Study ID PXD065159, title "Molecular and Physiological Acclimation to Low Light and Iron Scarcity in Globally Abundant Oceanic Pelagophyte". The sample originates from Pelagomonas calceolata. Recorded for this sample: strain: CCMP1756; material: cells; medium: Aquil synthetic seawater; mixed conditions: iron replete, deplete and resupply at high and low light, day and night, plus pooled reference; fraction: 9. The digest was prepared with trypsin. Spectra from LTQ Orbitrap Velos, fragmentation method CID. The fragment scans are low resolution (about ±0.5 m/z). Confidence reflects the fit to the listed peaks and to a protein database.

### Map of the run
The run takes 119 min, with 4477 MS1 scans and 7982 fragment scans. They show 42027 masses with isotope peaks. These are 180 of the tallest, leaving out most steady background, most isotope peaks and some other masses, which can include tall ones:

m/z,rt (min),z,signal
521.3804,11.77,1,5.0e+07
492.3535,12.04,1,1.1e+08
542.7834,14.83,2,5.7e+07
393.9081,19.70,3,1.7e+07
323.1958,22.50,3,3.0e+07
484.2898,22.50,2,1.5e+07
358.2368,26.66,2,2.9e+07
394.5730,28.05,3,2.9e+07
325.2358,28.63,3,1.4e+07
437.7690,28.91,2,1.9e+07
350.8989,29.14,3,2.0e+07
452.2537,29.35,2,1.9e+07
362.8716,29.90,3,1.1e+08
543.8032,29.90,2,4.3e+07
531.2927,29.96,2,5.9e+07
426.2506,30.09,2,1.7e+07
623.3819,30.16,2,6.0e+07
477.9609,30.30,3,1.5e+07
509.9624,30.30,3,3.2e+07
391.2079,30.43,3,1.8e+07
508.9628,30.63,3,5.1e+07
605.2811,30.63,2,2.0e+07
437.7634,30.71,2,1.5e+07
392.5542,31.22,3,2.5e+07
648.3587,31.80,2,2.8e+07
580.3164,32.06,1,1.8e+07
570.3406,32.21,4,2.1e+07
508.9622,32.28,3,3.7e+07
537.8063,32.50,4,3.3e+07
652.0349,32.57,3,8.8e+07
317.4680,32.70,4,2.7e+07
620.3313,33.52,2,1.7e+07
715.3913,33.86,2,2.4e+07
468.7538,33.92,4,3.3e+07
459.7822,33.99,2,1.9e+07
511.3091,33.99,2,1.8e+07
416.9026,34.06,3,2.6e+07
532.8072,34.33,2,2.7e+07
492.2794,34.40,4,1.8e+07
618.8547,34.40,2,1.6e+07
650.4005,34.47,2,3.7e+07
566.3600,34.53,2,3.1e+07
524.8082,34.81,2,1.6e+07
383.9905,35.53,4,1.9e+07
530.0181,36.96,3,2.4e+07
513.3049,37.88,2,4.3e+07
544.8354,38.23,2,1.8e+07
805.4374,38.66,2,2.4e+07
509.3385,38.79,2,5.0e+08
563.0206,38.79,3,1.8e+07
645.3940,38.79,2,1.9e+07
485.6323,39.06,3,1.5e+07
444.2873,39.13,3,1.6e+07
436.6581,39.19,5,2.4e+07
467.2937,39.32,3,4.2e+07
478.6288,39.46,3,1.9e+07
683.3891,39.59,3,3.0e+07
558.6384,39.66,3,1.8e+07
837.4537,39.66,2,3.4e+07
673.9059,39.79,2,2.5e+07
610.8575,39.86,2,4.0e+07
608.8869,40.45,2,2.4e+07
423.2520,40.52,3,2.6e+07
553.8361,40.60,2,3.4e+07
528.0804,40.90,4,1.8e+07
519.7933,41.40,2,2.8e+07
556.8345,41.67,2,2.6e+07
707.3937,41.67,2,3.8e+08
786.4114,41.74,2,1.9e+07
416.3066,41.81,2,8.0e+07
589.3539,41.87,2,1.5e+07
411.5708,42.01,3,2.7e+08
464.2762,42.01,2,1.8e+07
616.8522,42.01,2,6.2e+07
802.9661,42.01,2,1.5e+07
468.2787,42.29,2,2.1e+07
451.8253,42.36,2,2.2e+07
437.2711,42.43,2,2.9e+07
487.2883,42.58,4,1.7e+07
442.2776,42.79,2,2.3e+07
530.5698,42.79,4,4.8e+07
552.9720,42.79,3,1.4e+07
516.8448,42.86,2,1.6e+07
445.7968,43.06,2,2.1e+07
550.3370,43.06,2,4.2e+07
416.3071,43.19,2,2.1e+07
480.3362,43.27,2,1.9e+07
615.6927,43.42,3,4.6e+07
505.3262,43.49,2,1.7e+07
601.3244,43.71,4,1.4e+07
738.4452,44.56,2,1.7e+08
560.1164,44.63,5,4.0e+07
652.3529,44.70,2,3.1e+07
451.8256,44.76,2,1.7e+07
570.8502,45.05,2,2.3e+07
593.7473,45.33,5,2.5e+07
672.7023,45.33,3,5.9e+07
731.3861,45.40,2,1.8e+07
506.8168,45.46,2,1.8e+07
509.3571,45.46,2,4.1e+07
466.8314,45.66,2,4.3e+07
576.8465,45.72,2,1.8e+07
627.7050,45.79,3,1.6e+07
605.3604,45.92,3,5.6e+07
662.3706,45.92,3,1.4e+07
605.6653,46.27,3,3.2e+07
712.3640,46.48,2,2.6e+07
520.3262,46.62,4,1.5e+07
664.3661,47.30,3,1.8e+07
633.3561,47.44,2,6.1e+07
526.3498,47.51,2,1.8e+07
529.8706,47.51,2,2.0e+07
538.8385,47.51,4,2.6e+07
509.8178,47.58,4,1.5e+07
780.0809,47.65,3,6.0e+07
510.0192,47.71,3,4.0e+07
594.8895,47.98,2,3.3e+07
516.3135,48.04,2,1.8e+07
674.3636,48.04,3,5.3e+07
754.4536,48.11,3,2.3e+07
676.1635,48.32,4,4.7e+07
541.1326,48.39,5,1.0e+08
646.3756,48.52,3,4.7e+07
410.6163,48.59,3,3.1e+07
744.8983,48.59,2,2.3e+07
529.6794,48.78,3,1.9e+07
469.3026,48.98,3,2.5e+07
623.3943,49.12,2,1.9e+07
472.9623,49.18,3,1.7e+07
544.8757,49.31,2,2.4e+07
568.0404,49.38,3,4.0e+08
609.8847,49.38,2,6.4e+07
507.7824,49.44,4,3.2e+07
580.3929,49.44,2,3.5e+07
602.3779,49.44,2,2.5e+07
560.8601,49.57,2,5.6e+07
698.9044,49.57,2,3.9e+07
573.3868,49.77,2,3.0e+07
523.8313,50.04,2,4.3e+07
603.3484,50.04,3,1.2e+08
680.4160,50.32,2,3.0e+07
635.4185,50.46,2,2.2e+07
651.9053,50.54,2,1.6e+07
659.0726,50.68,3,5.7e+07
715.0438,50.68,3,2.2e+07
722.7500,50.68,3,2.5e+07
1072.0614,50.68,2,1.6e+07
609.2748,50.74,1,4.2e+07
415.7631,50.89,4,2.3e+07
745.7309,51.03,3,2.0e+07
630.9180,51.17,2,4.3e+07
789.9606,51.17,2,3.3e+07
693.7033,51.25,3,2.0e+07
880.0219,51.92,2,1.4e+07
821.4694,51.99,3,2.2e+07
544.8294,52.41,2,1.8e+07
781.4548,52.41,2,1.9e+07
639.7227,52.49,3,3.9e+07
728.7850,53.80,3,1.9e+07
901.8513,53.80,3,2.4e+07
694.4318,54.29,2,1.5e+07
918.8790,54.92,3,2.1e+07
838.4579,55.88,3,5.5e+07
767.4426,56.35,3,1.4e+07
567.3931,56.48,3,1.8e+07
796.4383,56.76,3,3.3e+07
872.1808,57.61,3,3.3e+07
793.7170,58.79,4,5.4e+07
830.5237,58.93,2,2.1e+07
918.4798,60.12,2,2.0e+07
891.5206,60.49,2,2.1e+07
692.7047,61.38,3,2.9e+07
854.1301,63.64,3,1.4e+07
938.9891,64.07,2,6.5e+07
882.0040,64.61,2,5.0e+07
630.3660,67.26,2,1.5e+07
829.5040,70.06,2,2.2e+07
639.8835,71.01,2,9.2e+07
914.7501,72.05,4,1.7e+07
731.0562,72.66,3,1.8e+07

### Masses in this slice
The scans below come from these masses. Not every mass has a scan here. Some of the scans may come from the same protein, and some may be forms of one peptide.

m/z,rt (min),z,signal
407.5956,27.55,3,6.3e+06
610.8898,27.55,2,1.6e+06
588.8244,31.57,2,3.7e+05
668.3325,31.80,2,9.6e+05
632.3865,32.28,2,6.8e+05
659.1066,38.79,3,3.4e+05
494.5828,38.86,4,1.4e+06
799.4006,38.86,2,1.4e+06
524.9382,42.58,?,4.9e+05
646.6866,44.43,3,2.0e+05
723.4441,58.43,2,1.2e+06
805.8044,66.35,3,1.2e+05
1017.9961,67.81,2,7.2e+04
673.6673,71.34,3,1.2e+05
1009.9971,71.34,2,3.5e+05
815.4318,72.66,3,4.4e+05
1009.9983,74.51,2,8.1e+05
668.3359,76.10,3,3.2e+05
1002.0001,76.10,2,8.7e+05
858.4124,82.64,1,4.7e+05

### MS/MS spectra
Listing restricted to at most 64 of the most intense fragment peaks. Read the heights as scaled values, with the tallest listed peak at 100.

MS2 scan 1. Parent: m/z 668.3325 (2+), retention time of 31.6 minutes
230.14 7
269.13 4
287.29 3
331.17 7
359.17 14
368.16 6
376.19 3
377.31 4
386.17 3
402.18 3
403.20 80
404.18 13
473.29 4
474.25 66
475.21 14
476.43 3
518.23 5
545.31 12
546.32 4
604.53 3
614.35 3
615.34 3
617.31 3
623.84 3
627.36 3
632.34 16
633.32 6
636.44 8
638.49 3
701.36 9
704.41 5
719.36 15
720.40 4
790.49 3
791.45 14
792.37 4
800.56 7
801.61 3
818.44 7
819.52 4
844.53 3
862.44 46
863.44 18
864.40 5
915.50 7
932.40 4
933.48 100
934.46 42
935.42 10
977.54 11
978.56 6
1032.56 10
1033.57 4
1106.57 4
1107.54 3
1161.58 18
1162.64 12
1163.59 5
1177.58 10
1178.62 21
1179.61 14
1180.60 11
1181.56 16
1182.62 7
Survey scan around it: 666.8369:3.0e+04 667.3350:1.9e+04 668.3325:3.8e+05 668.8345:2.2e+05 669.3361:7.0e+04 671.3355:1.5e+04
Top candidate: (tmt)-EDASSVDVER
Match probability: 99%
Other candidates: none
From: Carbamoyl-phosphate synthase (glutamine-hydrolyzing) (PECAL_3P22990, A0A8J2SSL2)
Interpreted peaks: b7 at 933.48, y3 at 403.20, b2 at 474.25, y8 at 862.44, b7 iso1 at 934.46, b9 at 1161.58, y8 iso1 at 863.44, b4 at 632.34, b5 at 719.36, y7 at 791.45, b1 at 359.17, b2 iso1 at 475.21, y3 iso1 at 404.18, b9 iso1 at 1162.64, b3 at 545.31, y9 at 977.54, b8 at 1032.56, b5-H2O at 701.36, a1 at 331.17, b6 at 818.44, b6-H2O at 800.56, b7-H2O at 915.50, y9 iso1 at 978.56, b4 iso1 at 633.32, y6 at 704.41, y4 at 518.23, b6 iso1 at 819.52, b3 iso1 at 546.32, y7 iso1 at 792.37, b8 iso1 at 1033.57, b5 iso1 at 720.40, y3-NH3 at 386.17, y5 at 617.31, b4-H2O at 614.35, y8-H2O at 844.53, b6-H2O iso1 at 801.61

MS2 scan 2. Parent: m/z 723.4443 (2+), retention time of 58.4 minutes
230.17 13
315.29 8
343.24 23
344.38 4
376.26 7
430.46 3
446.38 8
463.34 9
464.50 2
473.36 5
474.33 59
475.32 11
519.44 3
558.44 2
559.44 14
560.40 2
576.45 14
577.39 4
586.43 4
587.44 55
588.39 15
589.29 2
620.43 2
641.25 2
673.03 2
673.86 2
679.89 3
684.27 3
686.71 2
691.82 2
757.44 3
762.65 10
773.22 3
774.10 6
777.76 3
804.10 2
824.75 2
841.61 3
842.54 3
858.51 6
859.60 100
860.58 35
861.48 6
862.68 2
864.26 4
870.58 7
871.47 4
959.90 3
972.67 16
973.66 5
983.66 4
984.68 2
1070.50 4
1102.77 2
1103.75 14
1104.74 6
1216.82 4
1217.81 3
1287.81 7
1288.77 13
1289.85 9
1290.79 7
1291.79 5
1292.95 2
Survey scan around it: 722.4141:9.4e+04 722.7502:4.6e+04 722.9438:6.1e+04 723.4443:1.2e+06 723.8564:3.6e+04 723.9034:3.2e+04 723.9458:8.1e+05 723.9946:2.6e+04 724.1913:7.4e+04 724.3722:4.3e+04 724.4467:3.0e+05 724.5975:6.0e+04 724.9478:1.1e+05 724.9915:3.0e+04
Top candidate: (tmt)-LMLPGELSK(tmt)
Match probability: 99%
Other candidates: none
From: Histone H2B (PECAL_1P13530, A0A8J2WQN5)
Interpreted peaks: y6 at 859.60, b2 at 474.33, b3 at 587.44, y6 iso1 at 860.58, b1 at 343.24, y7 at 972.67, b3 iso1 at 588.39, y3 at 576.45, y8 at 1103.75, a3 or y3-NH3 at 559.44, b2 iso1 at 475.32, y5 at 762.65, y2 at 463.34, a1 at 315.29, b6 at 870.58, y1 at 376.26, y8 iso1 at 1104.74, y7 iso1 at 973.66, b7 at 983.66, b6 iso1 at 871.47, y3 iso1 at 577.39, y6-H2O at 841.61, y6++ at 430.46, y2 iso1 at 464.50, b7 iso1 at 984.68, y3-H2O at 558.44

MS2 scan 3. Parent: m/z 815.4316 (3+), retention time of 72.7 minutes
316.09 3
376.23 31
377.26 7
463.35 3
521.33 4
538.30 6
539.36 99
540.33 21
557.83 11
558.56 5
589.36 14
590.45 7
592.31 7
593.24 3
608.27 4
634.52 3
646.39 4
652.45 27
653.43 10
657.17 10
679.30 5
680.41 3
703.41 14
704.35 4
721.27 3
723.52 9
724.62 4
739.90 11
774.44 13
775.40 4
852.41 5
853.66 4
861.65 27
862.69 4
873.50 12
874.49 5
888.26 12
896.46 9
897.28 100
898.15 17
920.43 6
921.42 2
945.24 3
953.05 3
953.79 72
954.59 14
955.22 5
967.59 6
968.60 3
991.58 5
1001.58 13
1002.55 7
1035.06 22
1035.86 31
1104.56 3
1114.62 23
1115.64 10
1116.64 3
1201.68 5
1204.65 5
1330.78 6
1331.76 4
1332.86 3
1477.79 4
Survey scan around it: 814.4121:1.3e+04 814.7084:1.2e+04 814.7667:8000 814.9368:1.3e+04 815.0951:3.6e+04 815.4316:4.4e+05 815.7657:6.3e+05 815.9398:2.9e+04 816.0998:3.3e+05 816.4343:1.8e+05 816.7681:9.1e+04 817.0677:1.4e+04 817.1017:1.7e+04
Top candidate: (tmt)-DLMGGVAQLSEFDEALYK(tmt)
Match probability: 99%
Other candidates: none
From: serine--tRNA ligase (PCAL00307_LOCUS6665, A0A7S3ZR42)
Interpreted peaks: b15++ at 897.28, y2 at 539.36, b16++ at 953.79, y1 at 376.23, y3 at 652.45, b14++ at 861.65, y7 or b9 at 1114.62, b17++ at 1035.06, y2 iso1 at 540.33, b5 at 703.41, b3 at 589.36, b8 at 1001.58, a6 at 774.44, b7 at 873.50, b9++ or y7++ at 557.83, y3 iso1 at 653.43, y4 at 723.52, b8 iso1 at 1002.55, b3 iso1 at 590.45, b10-H2O++ at 592.31, y1 iso1 at 377.26, y6 at 967.59, b10 at 1201.68, b7 iso1 at 874.49, b12 at 1477.79, y2-H2O at 521.33, b4 at 646.39, b5 iso1 at 704.35, y4 iso1 at 724.62, y3-H2O at 634.52, y6 iso1 at 968.60

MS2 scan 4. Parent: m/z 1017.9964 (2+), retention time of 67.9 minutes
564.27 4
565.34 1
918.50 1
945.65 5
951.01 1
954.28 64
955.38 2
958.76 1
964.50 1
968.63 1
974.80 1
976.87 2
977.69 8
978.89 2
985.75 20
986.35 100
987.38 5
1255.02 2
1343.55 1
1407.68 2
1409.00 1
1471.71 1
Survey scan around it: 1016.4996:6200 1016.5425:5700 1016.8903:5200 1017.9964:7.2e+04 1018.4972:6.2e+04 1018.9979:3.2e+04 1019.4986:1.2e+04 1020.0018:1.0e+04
Top candidate: (tmt)-GM(ox)SIM(ox)NSFINDIFER
Match probability: 60%
Other candidates: none
From: Histone H2B (PECAL_1P13530, A0A8J2WQN5), if the peptide is right
Interpreted peaks: y4 at 564.27, y4 iso1 at 565.34, b11 at 1471.71, b7-H2O at 964.50

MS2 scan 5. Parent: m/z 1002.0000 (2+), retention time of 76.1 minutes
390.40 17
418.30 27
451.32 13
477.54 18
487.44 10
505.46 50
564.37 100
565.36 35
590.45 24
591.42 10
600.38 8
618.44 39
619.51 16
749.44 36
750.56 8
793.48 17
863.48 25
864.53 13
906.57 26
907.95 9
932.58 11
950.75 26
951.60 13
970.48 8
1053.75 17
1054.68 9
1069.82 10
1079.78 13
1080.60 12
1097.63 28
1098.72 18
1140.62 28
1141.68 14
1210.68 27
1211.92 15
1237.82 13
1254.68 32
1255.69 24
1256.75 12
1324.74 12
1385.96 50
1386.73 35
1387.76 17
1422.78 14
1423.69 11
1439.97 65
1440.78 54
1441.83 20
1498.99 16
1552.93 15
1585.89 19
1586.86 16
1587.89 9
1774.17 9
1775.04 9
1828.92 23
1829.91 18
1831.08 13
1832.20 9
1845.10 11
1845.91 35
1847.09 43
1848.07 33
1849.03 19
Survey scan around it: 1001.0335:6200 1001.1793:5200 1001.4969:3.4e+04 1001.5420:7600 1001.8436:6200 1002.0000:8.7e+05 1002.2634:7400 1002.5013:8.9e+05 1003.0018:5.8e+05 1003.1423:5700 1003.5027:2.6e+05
Top candidate: (tmt)-GMSIMNSFINDIFER
Match probability: 99%
Other candidates: none
From: Histone H2B (PECAL_1P13530, A0A8J2WQN5)
Interpreted peaks: y4 at 564.37, b3 at 505.46, y11 at 1385.96, b4 at 618.44, b5 at 749.44, y4 iso1 at 565.36, y10 at 1254.68, y9 at 1140.62, b8 at 1097.63, b2 at 418.30, b9 at 1210.68, y7 at 906.57, b6 at 863.48, y10 iso1 at 1255.69, a4 at 590.45, b14 at 1828.92, y13 at 1585.89, b14 iso1 at 1829.91, b8 iso1 at 1098.72, y6 at 793.48, y8 at 1053.75, a2 at 390.40, y13 iso1 at 1586.86, b4 iso1 at 619.51, b12 at 1552.93, y9 iso1 at 1141.68, b11-NH3 at 1422.78, b6 iso1 at 864.53, y3 at 451.32, b10 at 1324.74, b7-H2O at 932.58, b11-NH3 iso1 at 1423.69, b3-H2O at 487.44, y8 iso1 at 1054.68, b5 iso1 at 750.56, b4-H2O at 600.38

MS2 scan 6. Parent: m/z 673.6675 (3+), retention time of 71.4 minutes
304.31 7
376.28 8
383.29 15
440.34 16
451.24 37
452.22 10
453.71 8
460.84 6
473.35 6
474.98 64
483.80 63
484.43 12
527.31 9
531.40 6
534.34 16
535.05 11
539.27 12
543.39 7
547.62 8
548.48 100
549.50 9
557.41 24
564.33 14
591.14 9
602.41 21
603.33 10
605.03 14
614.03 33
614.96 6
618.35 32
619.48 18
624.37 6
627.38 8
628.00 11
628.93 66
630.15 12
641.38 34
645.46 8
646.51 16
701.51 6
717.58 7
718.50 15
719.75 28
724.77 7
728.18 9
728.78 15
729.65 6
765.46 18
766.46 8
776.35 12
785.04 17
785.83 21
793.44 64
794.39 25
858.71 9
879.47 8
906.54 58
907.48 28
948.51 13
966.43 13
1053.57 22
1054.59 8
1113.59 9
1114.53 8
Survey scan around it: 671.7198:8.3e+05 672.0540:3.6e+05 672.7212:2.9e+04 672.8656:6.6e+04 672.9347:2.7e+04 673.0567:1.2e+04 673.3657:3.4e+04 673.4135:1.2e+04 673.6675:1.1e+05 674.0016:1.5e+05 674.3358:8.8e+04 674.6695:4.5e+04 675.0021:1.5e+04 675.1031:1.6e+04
Compared with scan 5, the neutral mass is about 16.00 Da heavier. The peaks in common include scan 5's b4, y3, y4, y6, y7 and y8. Moved by the same mass: that scan's b5 to 765.46, b6 to 879.47, b8 to 1113.59.
Top candidate: (tmt)-GMSIM(ox)NSFINDIFER
Match probability: 95%
Other candidates: none
From: Histone H2B (PECAL_1P13530, A0A8J2WQN5)
Interpreted peaks: b8-H2O++ at 548.48, b7-H2O++ at 474.98, y6 at 793.44, b7++ at 483.80, y7 at 906.54, y3 at 451.24, b9++ at 614.03, b4 at 618.35, y7 iso1 at 907.48, y6 iso1 at 794.39, b8++ at 557.41, y8 at 1053.57, b5 at 765.46, b12++ at 785.04, y4 at 564.33, b9-H2O++ at 605.03, b7 at 966.43, b7-H2O at 948.51, y10++ at 628.00, y3 iso1 at 452.22, b8 at 1113.59, y8++ at 527.31, b13++ at 858.71, b8 iso1 at 1114.53, b6 at 879.47, b5 iso1 at 766.46, y8 iso1 at 1054.59, y7++ at 453.71, y2 at 304.31, y11++ at 701.51

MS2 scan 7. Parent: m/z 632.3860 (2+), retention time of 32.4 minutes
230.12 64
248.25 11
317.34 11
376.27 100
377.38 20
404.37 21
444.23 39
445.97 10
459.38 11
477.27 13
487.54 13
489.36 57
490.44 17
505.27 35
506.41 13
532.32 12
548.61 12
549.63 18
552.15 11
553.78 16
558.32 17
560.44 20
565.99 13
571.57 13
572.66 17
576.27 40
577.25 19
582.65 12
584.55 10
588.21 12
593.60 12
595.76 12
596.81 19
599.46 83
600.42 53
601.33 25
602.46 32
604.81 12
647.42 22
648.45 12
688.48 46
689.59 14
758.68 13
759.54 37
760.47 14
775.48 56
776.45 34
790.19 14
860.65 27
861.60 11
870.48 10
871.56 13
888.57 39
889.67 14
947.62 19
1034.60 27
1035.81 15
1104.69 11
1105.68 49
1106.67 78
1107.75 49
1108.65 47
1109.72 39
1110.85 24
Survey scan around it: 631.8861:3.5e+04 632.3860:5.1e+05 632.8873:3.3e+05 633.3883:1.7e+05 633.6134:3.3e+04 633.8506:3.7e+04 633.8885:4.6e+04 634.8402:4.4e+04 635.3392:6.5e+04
Top candidate: (tmt)-SSTAAQIK(tmt)
Match probability: 99%
Other candidates: none
From: J domain-containing protein (PECAL_4P12350, A0A8J2WN88)
Interpreted peaks: y1 or a2 at 376.27, y3-H2O at 599.46, y2 at 489.36, b6 at 775.48, y4 at 688.48, b4 at 576.27, b7 at 888.57, y5 at 759.54, b3 at 505.27, b6 iso1 at 776.45, y6 at 860.65, b5 at 647.42, b2 at 404.37, b4 iso1 at 577.25, y7 at 947.62, y2 iso1 at 490.44, b4-H2O at 558.32, y4 iso1 at 689.59, y5 iso1 at 760.47, b7 iso1 at 889.67, a3 at 477.27, b7-NH3 at 871.56, b3 iso1 at 506.41, b5 iso1 at 648.45, b1 at 317.34, y6 iso1 at 861.60, b7-H2O at 870.48

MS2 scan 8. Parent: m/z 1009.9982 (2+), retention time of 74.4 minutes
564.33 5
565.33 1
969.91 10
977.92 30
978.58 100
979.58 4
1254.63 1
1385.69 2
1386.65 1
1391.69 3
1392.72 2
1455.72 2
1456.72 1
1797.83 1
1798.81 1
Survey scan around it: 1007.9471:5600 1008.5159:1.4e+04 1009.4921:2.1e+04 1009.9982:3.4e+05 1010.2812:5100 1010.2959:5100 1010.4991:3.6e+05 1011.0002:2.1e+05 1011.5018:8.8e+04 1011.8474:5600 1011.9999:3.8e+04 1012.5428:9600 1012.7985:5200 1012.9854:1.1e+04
Compared with scan 5, the neutral mass is about 16.00 Da heavier. The peaks in common include scan 5's y4, y10 and y11.
Top candidate: (tmt)-GM(ox)SIMNSFINDIFER
Match probability: 50%
Other candidates: (tmt)-GMSIM(ox)NSFINDIFER, probability 10%
From: Histone H2B (PECAL_1P13530, A0A8J2WQN5), if the peptide is right
Interpreted peaks (first sequence): y4 at 564.33, b11 at 1455.72, y11 at 1385.69, y4 iso1 at 565.33, b11 iso1 at 1456.72, y11 iso1 at 1386.65, y10 at 1254.63

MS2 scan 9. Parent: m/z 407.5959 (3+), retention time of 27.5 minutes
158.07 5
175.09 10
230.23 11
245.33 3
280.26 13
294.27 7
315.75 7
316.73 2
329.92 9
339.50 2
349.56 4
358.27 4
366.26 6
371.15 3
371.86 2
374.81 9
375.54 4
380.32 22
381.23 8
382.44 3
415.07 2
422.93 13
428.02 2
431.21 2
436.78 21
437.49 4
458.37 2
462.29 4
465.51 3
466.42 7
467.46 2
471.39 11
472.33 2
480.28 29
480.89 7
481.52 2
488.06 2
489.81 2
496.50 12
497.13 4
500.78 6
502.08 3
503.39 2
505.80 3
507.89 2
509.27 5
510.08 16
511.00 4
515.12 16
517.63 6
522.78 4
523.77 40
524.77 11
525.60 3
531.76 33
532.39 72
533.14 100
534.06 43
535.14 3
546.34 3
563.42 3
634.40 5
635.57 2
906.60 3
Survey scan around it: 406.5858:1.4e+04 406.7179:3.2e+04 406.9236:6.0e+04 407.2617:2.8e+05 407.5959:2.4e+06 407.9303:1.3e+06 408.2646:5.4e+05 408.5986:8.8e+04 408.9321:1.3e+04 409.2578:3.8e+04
Top candidate: (tmt)-K(tmt)ATLSSR
Match probability: 99%
Other candidates: none
From: Histone H2B (PECAL_1P13530, A0A8J2WQN5)
Interpreted peaks: b6++ at 523.77, b5++ at 480.28, b3++ at 380.32, b4++ at 436.78, b6-H2O++ at 515.12, b5-H2O++ at 471.39, y1 at 175.09, b2++ at 329.92, y6 at 634.40, y4 at 462.29, y5 at 563.42, y6 iso1 at 635.57

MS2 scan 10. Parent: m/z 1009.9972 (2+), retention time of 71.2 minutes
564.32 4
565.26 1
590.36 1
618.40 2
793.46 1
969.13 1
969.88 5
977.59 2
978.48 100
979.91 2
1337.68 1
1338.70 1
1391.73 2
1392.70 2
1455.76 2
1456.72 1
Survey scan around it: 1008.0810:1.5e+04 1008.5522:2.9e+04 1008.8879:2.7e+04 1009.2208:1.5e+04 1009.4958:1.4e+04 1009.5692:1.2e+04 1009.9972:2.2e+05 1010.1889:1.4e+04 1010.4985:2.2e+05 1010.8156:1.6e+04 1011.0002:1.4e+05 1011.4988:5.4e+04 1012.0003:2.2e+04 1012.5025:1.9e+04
Same neutral mass as scan 6, in a different charge state and at about the same time. The peaks in common include that scan's b4, y4 and y6.
Top candidate: (tmt)-GMSIM(ox)NSFINDIFER
Match probability: 55%
Other candidates: none
From: Histone H2B (PECAL_1P13530, A0A8J2WQN5), if the peptide is right
Interpreted peaks: y4 at 564.32, b4 at 618.40, b11 at 1455.76, y4 iso1 at 565.26, b11 iso1 at 1456.72, y6 at 793.46

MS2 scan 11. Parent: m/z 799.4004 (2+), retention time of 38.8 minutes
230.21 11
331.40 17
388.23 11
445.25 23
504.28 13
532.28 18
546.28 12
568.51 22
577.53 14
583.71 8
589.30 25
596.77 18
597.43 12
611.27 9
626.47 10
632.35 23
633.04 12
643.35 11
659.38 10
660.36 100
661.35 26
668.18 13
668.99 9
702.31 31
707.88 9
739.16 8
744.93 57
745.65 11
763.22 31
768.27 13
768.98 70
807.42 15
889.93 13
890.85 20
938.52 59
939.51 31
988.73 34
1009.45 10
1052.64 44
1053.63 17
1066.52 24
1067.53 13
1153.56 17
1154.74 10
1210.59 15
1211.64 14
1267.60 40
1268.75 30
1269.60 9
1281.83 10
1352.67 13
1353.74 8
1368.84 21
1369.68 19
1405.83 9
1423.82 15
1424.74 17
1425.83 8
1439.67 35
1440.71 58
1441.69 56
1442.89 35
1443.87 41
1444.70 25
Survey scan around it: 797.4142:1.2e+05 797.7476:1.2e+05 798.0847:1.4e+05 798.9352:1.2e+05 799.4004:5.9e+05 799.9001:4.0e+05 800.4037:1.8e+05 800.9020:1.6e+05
Top candidate: (tmt)-TGGSGAMFNTGAAAR
Match probability: 99%
Other candidates: none
From: Carbamoyl-phosphate synthase (glutamine-hydrolyzing) (PECAL_3P22990, A0A8J2SSL2)
Interpreted peaks: y7 or b6 at 660.36, y9 at 938.52, b9 at 1052.64, y14 at 1267.60, y9 iso1 at 939.51, y14 iso1 at 1268.75, b5 at 589.30, y11 at 1066.52, a6 at 632.35, y5 or b3 at 445.25, b4 at 532.28, b9 iso1 at 1053.63, b14 iso1 at 1424.74, y12 or b10 at 1153.56, b14 at 1423.82, y8 at 807.42, y13 or b11 at 1210.59, y12++ at 577.53, y11 iso1 at 1067.53, a4 at 504.28, b13 at 1352.67, y6 at 546.28, y4 or b2 at 388.23, y7-NH3 or b6-NH3 at 643.35, y10 at 1009.45, b13 iso1 at 1353.74

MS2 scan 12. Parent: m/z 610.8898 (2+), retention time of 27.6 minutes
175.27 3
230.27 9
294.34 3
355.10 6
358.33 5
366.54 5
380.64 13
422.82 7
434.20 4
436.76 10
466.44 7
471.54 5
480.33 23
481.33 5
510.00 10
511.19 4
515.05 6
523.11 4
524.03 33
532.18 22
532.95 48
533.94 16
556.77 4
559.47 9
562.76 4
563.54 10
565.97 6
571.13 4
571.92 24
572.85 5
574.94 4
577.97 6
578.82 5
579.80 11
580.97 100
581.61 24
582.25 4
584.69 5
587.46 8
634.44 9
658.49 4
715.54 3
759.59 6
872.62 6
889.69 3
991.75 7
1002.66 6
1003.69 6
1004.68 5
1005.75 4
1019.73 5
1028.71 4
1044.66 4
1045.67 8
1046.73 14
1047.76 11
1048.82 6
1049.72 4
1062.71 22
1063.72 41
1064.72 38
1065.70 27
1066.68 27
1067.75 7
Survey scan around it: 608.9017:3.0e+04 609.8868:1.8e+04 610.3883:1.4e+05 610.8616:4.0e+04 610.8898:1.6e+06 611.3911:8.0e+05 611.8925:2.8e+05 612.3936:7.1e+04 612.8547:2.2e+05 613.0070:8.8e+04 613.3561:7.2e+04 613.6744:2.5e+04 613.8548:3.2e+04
The same neutral mass as scan 9, in a different charge state and at about the same time. The peaks in common include scan 9's b4++, b5++, b6++, y1, y5 and y6.
Top candidate: (tmt)-K(tmt)ATLSSR
Match probability: 90%
Other candidates: none
From: Histone H2B (PECAL_1P13530, A0A8J2WQN5)
Interpreted peaks: b6++ at 524.03, b5++ at 480.33, b6 at 1046.73, b6 iso1 at 1047.76, y5 at 563.54, b4++ at 436.76, y6 at 634.44, a1 at 559.47, b1 at 587.46, b4 at 872.62, b3 at 759.59, b6-H2O at 1028.71, b2 at 658.49, y1 at 175.27

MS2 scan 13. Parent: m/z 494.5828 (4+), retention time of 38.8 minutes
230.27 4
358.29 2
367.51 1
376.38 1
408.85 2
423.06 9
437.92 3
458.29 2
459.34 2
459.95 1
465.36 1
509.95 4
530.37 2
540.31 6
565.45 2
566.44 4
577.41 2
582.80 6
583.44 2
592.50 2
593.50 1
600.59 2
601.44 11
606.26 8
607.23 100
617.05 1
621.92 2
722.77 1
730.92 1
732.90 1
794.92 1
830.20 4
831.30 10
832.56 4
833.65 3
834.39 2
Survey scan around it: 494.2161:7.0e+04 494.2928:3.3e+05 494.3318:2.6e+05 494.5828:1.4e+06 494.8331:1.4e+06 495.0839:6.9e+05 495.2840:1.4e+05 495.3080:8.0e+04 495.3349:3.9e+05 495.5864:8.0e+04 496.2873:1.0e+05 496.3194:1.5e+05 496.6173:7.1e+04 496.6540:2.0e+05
Top candidate: (tmt)-QK(tmt)EITALK(tmt)K(tmt)
Match probability: 90%
Other candidates: none
From: serine--tRNA ligase (PCAL00307_LOCUS6665, A0A7S3ZR42)
Interpreted peaks: b3++ at 423.06, y8+++ at 540.31, y6++ at 566.44, y5++ at 509.95, b6++ at 565.45

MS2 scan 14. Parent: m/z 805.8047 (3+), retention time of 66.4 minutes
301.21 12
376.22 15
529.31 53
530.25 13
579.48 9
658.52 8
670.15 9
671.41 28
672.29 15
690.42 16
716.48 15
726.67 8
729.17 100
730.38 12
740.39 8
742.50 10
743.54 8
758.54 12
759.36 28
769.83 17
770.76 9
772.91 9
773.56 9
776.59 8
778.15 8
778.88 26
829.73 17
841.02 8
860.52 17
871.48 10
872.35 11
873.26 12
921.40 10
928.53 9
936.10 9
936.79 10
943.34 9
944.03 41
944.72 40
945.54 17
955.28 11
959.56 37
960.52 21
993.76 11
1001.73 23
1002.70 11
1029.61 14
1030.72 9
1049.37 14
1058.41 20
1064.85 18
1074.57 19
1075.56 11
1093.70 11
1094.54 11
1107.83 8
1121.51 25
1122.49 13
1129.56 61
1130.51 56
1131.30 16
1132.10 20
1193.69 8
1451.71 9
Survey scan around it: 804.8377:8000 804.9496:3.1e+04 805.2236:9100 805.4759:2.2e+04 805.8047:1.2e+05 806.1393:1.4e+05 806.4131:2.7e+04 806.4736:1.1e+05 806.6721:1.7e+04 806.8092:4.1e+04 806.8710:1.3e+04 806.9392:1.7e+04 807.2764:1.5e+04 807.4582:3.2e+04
Top candidate: (tmt)-ALDAASILK(tmt)DVTTNNAALR
Match probability: 99%
Other candidates: none
From: Uncharacterized protein (PECAL_1P08790, A0A8J2S4D6)
Interpreted peaks: b10++ at 729.17, b3 at 529.31, y16++ at 944.03, y9 at 959.56, b5 at 671.41, y7 at 759.36, b18++ at 1121.51, y17++ at 1001.73, y9 iso1 at 960.52, y18++ at 1058.41, y10 at 1074.57, b17++ at 1064.85, y13++ at 829.73, y8 at 860.52, y11++ at 716.48, b5 iso1 at 672.29, b3 iso1 at 530.25, b1 at 301.21, b6 at 758.54, y14++ at 873.26, y10 iso1 at 1075.56, b15++ at 993.76, b14++ at 936.79, b7 at 871.48, y12++ at 772.91, b6-H2O at 740.39, y6 at 658.52

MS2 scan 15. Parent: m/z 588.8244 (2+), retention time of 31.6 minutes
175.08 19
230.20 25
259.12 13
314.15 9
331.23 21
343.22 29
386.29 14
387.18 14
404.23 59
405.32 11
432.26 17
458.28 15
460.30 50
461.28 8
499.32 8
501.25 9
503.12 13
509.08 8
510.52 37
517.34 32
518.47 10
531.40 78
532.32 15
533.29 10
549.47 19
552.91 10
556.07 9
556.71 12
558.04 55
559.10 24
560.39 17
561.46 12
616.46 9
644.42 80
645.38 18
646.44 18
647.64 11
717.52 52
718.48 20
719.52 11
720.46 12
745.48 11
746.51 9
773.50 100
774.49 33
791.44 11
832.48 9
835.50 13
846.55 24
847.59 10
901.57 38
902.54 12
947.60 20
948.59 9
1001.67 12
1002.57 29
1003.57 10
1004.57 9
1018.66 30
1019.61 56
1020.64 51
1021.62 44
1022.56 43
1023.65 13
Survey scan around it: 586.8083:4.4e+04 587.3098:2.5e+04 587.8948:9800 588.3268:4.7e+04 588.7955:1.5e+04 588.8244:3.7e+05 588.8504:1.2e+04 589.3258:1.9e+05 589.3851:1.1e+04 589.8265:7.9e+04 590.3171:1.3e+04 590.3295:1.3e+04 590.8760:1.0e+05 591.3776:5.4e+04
Top candidate: (tmt)-TEALEQTR
Match probability: 98%
Other candidates: none
From: DNA replication complex GINS protein PSF2 (PCAL00307_LOCUS12441, A0A7S4E8L2)
Interpreted peaks: b5 at 773.50, b4 at 644.42, b3 at 531.40, y3 at 404.23, y6 at 717.52, b2 at 460.30, b6 at 901.57, b5 iso1 at 774.49, b7 at 1002.57, y7 at 846.55, b1 at 331.23, y6 iso1 at 718.48, y1 at 175.08, b4 iso1 at 645.38, a2 at 432.26, b3 iso1 at 532.32, y3-H2O at 386.29, b6 iso1 at 902.54, y3 iso1 at 405.32, a5 at 745.48, y4 at 533.29, b7 iso1 at 1003.57, y7 iso1 at 847.59, a4 at 616.46, b2 iso1 at 461.28

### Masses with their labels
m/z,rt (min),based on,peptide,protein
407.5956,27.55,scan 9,(tmt)-K(tmt)ATLSSR,Histone H2B (A0A8J2WQN5)
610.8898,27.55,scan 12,(tmt)-K(tmt)ATLSSR,Histone H2B (A0A8J2WQN5)
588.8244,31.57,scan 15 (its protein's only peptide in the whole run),(tmt)-TEALEQTR,DNA replication complex GINS protein PSF2 (A0A7S4E8L2) (rests on one peptide)
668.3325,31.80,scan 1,(tmt)-EDASSVDVER,Carbamoyl-phosphate synthase (glutamine-hydrolyzing) (A0A8J2SSL2)
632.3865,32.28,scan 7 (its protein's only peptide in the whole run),(tmt)-SSTAAQIK(tmt),J domain-containing protein (A0A8J2WN88) (rests on one peptide)
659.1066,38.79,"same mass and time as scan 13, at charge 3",(tmt)-QK(tmt)EITALK(tmt)K(tmt),serine--tRNA ligase (A0A7S3ZR42)
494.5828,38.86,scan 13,(tmt)-QK(tmt)EITALK(tmt)K(tmt),serine--tRNA ligase (A0A7S3ZR42)
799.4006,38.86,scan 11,(tmt)-TGGSGAMFNTGAAAR,Carbamoyl-phosphate synthase (glutamine-hydrolyzing) (A0A8J2SSL2)
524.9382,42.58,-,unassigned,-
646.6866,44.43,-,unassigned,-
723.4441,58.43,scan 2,(tmt)-LMLPGELSK(tmt),Histone H2B (A0A8J2WQN5)
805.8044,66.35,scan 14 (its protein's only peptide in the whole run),(tmt)-ALDAASILK(tmt)DVTTNNAALR,Uncharacterized protein (A0A8J2S4D6) (rests on one peptide)
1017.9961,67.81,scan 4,(tmt)-GM(ox)SIM(ox)NSFINDIFER (uncertain),"Histone H2B (A0A8J2WQN5), if the peptide is right"
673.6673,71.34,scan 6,(tmt)-GMSIM(ox)NSFINDIFER,Histone H2B (A0A8J2WQN5)
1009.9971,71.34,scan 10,(tmt)-GMSIM(ox)NSFINDIFER (uncertain),"Histone H2B (A0A8J2WQN5), if the peptide is right"
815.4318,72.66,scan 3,(tmt)-DLMGGVAQLSEFDEALYK(tmt),serine--tRNA ligase (A0A7S3ZR42)
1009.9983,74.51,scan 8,(tmt)-GM(ox)SIMNSFINDIFER (uncertain),"Histone H2B (A0A8J2WQN5), if the peptide is right"
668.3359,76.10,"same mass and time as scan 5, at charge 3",(tmt)-GMSIMNSFINDIFER,Histone H2B (A0A8J2WQN5)
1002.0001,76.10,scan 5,(tmt)-GMSIMNSFINDIFER,Histone H2B (A0A8J2WQN5)
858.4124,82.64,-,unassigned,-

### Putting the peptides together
- Scans 1 and 11: 2 peptides of Carbamoyl-phosphate synthase (glutamine-hydrolyzing) (PECAL_3P22990, A0A8J2SSL2). These scans cover residues 3-17 and 490-499 of its 1545 residues.
- Scans 2, 5, 6, 9 and 12: 3 peptides of Histone H2B (PECAL_1P13530, A0A8J2WQN5). These scans cover residues 50-64, 78-84 and 92-100 of its 116 residues. Scans 4, 8 and 10 may belong here too.
- Scans 3 and 13: 2 peptides of serine--tRNA ligase (PCAL00307_LOCUS6665, A0A7S3ZR42). These scans cover residues 120-128 and 266-283 of its 669 residues.